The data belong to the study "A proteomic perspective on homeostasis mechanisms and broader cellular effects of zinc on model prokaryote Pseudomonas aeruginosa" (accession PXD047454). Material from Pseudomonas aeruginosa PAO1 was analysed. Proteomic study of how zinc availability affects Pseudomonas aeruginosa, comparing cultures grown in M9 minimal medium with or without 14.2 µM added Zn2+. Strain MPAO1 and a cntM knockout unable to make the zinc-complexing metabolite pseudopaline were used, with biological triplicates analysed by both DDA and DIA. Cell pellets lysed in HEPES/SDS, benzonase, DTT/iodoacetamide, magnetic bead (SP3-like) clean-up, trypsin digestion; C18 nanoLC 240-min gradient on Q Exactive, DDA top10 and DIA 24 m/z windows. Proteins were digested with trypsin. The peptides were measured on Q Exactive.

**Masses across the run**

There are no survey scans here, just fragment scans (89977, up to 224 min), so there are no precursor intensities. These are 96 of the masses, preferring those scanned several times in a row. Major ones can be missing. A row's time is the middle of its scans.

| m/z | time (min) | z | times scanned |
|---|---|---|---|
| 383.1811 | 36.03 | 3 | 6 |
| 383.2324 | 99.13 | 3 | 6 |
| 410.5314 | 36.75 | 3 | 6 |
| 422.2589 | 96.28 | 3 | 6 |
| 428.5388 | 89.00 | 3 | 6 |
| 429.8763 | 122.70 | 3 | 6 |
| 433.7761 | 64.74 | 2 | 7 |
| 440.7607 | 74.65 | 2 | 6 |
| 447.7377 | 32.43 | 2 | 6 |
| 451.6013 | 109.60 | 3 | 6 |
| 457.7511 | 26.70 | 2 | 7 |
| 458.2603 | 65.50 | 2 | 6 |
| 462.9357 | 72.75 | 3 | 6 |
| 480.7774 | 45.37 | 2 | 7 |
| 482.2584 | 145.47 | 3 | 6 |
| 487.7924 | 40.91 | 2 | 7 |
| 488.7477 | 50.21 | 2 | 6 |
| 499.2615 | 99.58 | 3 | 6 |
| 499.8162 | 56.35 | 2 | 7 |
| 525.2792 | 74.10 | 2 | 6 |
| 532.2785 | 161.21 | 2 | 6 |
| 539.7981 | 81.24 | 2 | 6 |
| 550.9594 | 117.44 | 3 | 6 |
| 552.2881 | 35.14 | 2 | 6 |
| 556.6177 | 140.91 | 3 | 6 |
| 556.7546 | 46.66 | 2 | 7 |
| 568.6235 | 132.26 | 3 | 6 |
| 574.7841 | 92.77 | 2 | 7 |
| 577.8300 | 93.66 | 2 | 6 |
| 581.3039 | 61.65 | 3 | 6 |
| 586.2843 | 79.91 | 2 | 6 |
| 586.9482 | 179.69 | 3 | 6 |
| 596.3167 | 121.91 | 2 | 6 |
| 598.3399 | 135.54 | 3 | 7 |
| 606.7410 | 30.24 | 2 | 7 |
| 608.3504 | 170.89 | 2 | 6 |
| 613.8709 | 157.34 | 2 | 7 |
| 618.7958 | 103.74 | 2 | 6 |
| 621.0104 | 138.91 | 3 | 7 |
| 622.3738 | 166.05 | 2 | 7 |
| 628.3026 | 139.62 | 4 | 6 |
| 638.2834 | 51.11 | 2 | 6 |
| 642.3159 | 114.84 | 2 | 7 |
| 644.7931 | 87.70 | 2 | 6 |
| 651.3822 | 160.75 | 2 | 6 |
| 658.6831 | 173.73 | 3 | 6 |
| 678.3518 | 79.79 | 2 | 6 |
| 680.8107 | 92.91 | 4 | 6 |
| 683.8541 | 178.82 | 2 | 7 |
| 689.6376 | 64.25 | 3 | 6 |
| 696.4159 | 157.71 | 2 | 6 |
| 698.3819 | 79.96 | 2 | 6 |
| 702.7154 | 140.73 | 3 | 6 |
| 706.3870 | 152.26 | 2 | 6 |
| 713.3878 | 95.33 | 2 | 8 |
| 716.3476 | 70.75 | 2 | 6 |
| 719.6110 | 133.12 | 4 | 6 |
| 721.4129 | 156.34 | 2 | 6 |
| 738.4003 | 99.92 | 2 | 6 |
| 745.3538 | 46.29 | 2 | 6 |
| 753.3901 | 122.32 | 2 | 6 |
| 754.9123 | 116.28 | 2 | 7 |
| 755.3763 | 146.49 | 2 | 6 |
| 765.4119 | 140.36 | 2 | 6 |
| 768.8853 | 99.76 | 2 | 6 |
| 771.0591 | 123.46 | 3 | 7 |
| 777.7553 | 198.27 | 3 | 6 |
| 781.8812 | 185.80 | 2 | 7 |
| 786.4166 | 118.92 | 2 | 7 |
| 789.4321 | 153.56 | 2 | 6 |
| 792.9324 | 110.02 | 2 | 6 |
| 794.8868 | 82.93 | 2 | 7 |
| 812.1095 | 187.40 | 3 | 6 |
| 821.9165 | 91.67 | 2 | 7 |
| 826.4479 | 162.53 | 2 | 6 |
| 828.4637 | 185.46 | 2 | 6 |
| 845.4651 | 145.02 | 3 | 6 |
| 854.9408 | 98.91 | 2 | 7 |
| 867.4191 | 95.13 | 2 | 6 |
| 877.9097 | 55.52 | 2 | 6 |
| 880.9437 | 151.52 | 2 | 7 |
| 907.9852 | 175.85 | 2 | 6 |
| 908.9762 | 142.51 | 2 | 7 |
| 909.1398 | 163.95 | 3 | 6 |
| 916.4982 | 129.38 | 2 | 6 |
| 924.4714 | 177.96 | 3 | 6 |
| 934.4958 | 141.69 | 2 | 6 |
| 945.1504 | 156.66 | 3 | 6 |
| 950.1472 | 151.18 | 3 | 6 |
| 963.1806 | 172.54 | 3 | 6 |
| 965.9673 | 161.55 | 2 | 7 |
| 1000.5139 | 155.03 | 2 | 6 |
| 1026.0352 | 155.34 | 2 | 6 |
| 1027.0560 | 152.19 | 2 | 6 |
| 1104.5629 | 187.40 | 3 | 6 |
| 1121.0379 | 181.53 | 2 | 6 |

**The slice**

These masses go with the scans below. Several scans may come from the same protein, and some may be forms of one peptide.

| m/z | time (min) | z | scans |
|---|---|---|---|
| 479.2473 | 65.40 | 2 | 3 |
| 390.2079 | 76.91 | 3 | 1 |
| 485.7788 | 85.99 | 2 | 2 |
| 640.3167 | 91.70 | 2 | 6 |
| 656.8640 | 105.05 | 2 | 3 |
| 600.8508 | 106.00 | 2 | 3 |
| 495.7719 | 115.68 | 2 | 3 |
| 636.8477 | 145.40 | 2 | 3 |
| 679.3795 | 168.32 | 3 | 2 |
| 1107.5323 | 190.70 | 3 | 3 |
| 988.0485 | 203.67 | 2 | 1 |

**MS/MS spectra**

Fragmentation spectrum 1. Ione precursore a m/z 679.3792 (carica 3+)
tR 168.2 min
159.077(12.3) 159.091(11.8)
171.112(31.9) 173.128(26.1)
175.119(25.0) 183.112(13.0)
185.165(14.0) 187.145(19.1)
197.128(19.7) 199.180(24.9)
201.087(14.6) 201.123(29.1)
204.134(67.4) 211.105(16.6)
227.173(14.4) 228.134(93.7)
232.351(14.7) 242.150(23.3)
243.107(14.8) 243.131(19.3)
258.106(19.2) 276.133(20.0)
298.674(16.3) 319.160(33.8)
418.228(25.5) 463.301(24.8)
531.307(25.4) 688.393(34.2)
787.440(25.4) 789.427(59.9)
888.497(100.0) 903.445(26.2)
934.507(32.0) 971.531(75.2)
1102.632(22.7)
Sequence: ILVHPDNVTIFQQIVDGK (very strong)
Protein: Cyclohexadienyl dehydratase (pheC, Q01269)
Peak assignments:
- 204.134: y2
- 319.160: y3
- 418.228: y4
- 531.307: y5
- 787.440: y7
- 934.507: y8
- 227.173: b2
- 463.301: b4
- 789.427: b7
- 888.497: b8
- 1102.632: b10
- 971.531: b9-H2O
- 199.180: a2
- 173.128: VT-CO internal
- 183.112: VT-H2O internal
- 201.123: VT internal
- 242.150: QI internal
- 276.133: FQ internal

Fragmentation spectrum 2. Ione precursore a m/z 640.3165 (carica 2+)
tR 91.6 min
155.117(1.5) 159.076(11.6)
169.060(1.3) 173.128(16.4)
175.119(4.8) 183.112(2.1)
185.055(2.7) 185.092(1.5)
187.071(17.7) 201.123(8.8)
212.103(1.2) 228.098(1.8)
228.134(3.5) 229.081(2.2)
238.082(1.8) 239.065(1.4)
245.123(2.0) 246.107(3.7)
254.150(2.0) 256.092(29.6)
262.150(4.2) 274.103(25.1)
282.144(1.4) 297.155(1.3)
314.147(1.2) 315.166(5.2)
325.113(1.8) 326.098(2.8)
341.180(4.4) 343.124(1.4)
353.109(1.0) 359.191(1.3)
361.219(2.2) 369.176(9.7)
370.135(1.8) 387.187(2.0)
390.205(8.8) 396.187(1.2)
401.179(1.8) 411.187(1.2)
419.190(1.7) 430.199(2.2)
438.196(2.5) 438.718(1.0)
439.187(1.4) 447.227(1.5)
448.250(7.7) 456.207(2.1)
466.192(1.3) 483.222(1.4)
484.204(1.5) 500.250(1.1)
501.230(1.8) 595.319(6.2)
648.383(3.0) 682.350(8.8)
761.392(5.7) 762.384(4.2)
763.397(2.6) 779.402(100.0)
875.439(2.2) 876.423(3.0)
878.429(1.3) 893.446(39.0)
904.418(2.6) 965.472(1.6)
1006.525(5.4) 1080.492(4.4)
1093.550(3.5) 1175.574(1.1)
Sequence: DASLNPSFSVSR (very strong)
Protein: Probable permease of ABC sugar transporter (PA3188, Q9HZ50)
Peak assignments:
- 175.119: y1
- 262.150: y2
- 361.219: y3
- 448.250: y4
- 595.319: y5
- 682.350: y6
- 779.402: y7
- 390.205: y7²⁺
- 893.446: y8
- 447.227: y8²⁺
- 1006.525: y9
- 187.071: b2
- 274.103: b3
- 387.187: b4
- 501.230: b5
- 245.123: y2-NH3
- 761.392: y7-H2O
- 762.384: y7-NH3
- 875.439: y8-H2O
- 876.423: y8-NH3
- 169.060: b2-H2O
- 256.092: b3-H2O
- 369.176: b4-H2O
- 483.222: b5-H2O
- 484.204: b5-NH3
- 159.076: a2
- 246.107: a3
- 359.191: a4
- 173.128: SL-CO internal
- 183.112: SL-H2O internal
- 185.092: PS internal
- 201.123: SL internal
- 212.103: NP internal
- 228.134: LN internal
- 297.155: SLN-H2O internal
- 315.166: SLN internal
- 419.190: PSFS internal

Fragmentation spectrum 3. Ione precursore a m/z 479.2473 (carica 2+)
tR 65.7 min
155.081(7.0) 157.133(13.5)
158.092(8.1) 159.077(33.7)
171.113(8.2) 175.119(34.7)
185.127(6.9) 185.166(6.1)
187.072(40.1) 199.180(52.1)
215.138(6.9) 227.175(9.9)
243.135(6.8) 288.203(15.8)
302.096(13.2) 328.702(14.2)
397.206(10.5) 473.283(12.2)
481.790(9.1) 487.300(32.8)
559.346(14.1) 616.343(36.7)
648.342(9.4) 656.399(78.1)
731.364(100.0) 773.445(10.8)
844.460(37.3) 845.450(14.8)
Sequence: ADDPGLELK (strong)
Protein: Indole-3-glycerol phosphate synthase (trpC, P20577)
Peak assignments:
- 559.346: y5
- 656.399: y6
- 328.702: y6²⁺
- 187.072: b2
- 302.096: b3
- 159.077: a2
- 397.206: PGLE internal

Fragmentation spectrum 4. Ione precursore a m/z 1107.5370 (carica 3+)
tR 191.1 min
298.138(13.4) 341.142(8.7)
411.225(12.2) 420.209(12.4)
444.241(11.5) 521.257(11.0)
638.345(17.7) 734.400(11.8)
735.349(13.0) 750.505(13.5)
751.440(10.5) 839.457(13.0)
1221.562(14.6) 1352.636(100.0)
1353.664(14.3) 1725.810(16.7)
Sequence: no confident match

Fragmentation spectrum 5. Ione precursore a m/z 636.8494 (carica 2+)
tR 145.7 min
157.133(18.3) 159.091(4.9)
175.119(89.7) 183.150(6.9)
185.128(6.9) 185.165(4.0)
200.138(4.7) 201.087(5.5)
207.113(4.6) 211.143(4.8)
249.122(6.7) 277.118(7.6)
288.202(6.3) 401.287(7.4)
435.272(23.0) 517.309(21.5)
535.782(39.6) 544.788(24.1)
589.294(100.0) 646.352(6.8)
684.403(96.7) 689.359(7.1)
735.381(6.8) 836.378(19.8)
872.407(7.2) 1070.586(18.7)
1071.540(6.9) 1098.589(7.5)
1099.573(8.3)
Sequence: no confident match

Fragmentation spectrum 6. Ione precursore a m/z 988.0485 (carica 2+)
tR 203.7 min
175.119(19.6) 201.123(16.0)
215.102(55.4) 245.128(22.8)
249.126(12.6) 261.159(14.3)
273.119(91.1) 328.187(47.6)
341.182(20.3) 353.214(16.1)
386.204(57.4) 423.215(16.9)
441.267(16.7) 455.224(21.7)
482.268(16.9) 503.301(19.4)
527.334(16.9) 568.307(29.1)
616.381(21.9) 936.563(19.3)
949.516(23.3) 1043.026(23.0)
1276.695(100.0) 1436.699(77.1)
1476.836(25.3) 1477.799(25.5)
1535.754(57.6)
Sequence: TGNLLSLPDTFTVIGWLK (weak) / TGNLLSLPDTFTVIGWIK (weak)
The sequence fits with Ile and with Leu.
Protein: Probable permease of ABC sugar transporter (PA3188, Q9HZ50)
Peak assignments for the first candidate:
- 503.301: y4
- 616.381: y5
- 1276.695: y11
- 1476.836: y13
- 273.119: b3
- 386.204: b4
- 482.268: b5-NH3
- 568.307: b6-H2O
- 245.128: a3
- 201.123: LS internal
- 249.126: TF internal

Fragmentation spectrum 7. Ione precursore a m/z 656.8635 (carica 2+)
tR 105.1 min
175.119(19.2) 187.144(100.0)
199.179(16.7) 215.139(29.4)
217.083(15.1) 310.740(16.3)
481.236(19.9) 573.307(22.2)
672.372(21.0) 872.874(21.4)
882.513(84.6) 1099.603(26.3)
Sequence: TLDTPLVGINNR (strong)
Protein: Indole-3-glycerol phosphate synthase (trpC, P20577)
Peak assignments:
- 175.119: y1
- 573.307: y5
- 672.372: y6
- 882.513: y8
- 215.139: b2
- 187.144: a2
- 217.083: DT internal

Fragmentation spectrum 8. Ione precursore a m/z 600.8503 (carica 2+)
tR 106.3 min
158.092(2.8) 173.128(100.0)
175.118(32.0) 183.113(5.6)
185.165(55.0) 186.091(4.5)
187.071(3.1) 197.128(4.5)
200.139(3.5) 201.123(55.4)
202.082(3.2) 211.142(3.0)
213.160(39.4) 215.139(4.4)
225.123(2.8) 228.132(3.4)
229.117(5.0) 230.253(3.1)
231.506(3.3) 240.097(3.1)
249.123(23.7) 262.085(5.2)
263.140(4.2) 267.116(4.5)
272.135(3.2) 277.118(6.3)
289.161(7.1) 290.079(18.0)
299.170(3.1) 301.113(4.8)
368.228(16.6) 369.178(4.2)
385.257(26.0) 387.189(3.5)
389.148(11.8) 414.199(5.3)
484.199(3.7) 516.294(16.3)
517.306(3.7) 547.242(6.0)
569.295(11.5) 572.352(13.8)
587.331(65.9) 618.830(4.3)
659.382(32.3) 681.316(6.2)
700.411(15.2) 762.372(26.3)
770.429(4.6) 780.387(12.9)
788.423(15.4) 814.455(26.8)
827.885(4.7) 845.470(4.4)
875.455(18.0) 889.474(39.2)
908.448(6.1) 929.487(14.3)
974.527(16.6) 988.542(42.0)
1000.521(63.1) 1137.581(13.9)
Sequence: LVVTESGILNR (very strong)
Protein: Indole-3-glycerol phosphate synthase (trpC, P20577)
Peak assignments:
- 175.118: y1
- 289.161: y2
- 572.352: y5
- 659.382: y6
- 788.423: y7
- 889.474: y8
- 988.542: y9
- 213.160: b2
- 158.092: y1-NH3
- 272.135: y2-NH3
- 185.165: a2
Probable second peptide in the scan: TVADNIAMPLR (2+, m/z 600.82): b2 201.123, y3 385.257, b4 387.189, y4 516.294, y5 587.331, y6 700.411, y7 814.455, y8 929.487, y9 1000.521

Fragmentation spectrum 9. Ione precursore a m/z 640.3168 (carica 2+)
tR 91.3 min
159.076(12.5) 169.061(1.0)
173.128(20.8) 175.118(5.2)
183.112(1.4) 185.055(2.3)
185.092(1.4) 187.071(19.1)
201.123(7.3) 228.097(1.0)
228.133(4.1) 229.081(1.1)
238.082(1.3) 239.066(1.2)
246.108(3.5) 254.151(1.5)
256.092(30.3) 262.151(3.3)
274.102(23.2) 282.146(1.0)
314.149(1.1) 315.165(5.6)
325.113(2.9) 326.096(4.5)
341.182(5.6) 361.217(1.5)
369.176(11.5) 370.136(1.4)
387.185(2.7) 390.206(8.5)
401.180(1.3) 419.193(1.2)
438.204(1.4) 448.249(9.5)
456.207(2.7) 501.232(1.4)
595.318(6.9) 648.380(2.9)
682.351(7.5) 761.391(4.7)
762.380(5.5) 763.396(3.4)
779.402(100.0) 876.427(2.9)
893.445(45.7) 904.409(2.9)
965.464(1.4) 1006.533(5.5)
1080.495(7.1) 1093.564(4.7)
The same precursor as scan 2 and at about the same time. Recurring here: scan 2's y3, y4, y5, y6, y7, y7²⁺, y8 and y9.
Sequence: DASLNPSFSVSR (very strong)
Protein: Probable permease of ABC sugar transporter (PA3188, Q9HZ50)
Peak assignments:
- 175.118: y1
- 262.151: y2
- 361.217: y3
- 448.249: y4
- 595.318: y5
- 682.351: y6
- 779.402: y7
- 390.206: y7²⁺
- 893.445: y8
- 1006.533: y9
- 1093.564: y10
- 187.071: b2
- 274.102: b3
- 387.185: b4
- 501.232: b5
- 761.391: y7-H2O
- 762.380: y7-NH3
- 876.427: y8-NH3
- 169.061: b2-H2O
- 256.092: b3-H2O
- 369.176: b4-H2O
- 159.076: a2
- 246.108: a3
- 173.128: SL-CO internal
- 183.112: SL-H2O internal
- 185.092: PS internal
- 201.123: SL internal
- 228.133: LN internal
- 315.165: SLN internal
- 419.193: PSFS internal

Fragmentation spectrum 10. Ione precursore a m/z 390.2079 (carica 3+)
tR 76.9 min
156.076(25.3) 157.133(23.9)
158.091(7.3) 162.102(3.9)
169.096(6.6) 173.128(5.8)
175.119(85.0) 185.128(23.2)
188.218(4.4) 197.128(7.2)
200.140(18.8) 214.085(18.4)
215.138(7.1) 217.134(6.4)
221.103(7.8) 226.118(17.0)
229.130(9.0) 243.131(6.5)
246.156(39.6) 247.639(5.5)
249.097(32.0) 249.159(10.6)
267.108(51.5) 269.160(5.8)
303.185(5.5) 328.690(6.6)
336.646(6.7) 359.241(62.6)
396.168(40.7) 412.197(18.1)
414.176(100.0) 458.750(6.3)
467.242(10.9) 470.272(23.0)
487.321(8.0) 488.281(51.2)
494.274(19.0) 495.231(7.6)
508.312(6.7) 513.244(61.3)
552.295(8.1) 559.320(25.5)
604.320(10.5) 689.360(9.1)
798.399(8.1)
Sequence: EHFVPAEIAR (very strong)
Protein: Indole-3-glycerol phosphate synthase (trpC, P20577)
Peak assignments:
- 175.119: y1
- 246.156: y2
- 359.241: y3
- 488.281: y4
- 559.320: y5
- 328.690: y6²⁺
- 267.108: b2
- 414.176: b3
- 513.244: b4
- 158.091: y1-NH3
- 229.130: y2-NH3
- 470.272: y4-H2O
- 249.097: b2-H2O
- 396.168: b3-H2O
- 495.231: b4-H2O
- 157.133: IA-CO internal
- 169.096: PA internal
- 185.128: IA internal
- 197.128: VP internal

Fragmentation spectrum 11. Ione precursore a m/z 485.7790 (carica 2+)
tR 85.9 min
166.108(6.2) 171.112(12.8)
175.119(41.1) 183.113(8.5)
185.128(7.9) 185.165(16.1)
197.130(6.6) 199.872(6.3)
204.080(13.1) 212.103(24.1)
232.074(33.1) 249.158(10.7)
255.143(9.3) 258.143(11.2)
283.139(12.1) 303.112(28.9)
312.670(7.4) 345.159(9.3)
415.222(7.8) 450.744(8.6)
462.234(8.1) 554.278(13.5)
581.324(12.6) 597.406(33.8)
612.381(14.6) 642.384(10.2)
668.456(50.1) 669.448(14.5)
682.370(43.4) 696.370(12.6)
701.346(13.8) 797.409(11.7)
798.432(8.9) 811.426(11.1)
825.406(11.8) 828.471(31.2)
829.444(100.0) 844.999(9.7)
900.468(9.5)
Sequence: AAC[Carbamidomethyl]ALPVIR (very strong)
Protein: Indole-3-glycerol phosphate synthase (trpC, P20577)
Peak assignments:
- 175.119: y1
- 597.406: y5
- 828.471: y7
- 303.112: b3
- 345.159: C[Carbamidomethyl]AL internal

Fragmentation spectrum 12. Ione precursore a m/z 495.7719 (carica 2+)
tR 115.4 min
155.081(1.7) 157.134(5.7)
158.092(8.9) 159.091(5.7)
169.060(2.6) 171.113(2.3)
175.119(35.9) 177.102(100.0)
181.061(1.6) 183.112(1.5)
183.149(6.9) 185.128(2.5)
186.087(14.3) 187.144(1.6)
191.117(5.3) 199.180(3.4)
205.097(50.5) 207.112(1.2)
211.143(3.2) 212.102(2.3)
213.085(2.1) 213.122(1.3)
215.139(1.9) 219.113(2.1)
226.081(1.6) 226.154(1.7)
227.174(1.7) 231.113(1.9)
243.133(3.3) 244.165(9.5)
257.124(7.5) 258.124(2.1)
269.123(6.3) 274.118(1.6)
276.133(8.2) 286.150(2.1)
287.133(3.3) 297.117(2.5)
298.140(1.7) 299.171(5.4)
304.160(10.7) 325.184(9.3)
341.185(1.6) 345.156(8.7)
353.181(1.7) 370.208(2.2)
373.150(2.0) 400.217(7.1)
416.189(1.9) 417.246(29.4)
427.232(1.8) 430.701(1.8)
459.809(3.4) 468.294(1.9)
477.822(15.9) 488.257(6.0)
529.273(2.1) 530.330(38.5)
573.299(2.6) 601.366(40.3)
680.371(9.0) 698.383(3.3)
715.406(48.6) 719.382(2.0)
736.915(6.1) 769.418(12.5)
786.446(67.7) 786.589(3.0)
Sequence: GFANALLER (very strong)
Protein: Indole-3-glycerol phosphate synthase (trpC, P20577)
Peak assignments:
- 175.119: y1
- 304.160: y2
- 417.246: y3
- 530.330: y4
- 601.366: y5
- 715.406: y6
- 786.446: y7
- 205.097: b2
- 276.133: b3
- 158.092: y1-NH3
- 286.150: y2-H2O
- 287.133: y2-NH3
- 400.217: y3-NH3
- 698.383: y6-NH3
- 769.418: y7-NH3
- 258.124: b3-H2O
- 373.150: b4-NH3
- 177.102: a2
- 157.134: AL-CO internal
- 185.128: AL internal
- 186.087: AN internal
- 191.117: FA-CO internal
- 199.180: LL-CO internal
- 215.139: LE-CO internal
- 219.113: FA internal
- 227.174: LL internal
- 243.133: LE internal
- 257.124: ANA internal
- 299.171: NAL internal
- 370.208: ANAL internal

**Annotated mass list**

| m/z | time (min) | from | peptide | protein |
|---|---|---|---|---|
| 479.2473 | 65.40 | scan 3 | ADDPGLELK | trpC |
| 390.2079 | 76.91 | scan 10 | EHFVPAEIAR | trpC |
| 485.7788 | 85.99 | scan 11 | AAC[Carbamidomethyl]ALPVIR | trpC |
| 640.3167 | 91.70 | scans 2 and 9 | DASLNPSFSVSR | Probable permease of ABC sugar transporter (Q9HZ50) |
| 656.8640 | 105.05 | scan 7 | TLDTPLVGINNR | trpC |
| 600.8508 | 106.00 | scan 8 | LVVTESGILNR | trpC |
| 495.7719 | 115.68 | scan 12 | GFANALLER | trpC |
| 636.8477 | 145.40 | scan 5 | unknown | - |
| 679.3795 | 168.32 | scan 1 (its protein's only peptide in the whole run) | ILVHPDNVTIFQQIVDGK | pheC (rests on one peptide) |
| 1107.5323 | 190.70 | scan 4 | unknown | - |
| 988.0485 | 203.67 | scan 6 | TGNLLSLPDTFTVIGWLK (I or L uncertain) | Probable permease of ABC sugar transporter (Q9HZ50) |

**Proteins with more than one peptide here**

- Scans 2, 6 and 9: 2 peptides of Probable permease of ABC sugar transporter (PA3188, Q9HZ50). These scans cover residues 3-14 and 48-65 of its 281 residues.
- Scans 3, 7, 8, 10, 11 and 12: 6 peptides of Indole-3-glycerol phosphate synthase (trpC, P20577). These scans cover residues 42-50, 74-83, 114-122, 185-196, 220-230 and 253-261 of its 278 residues.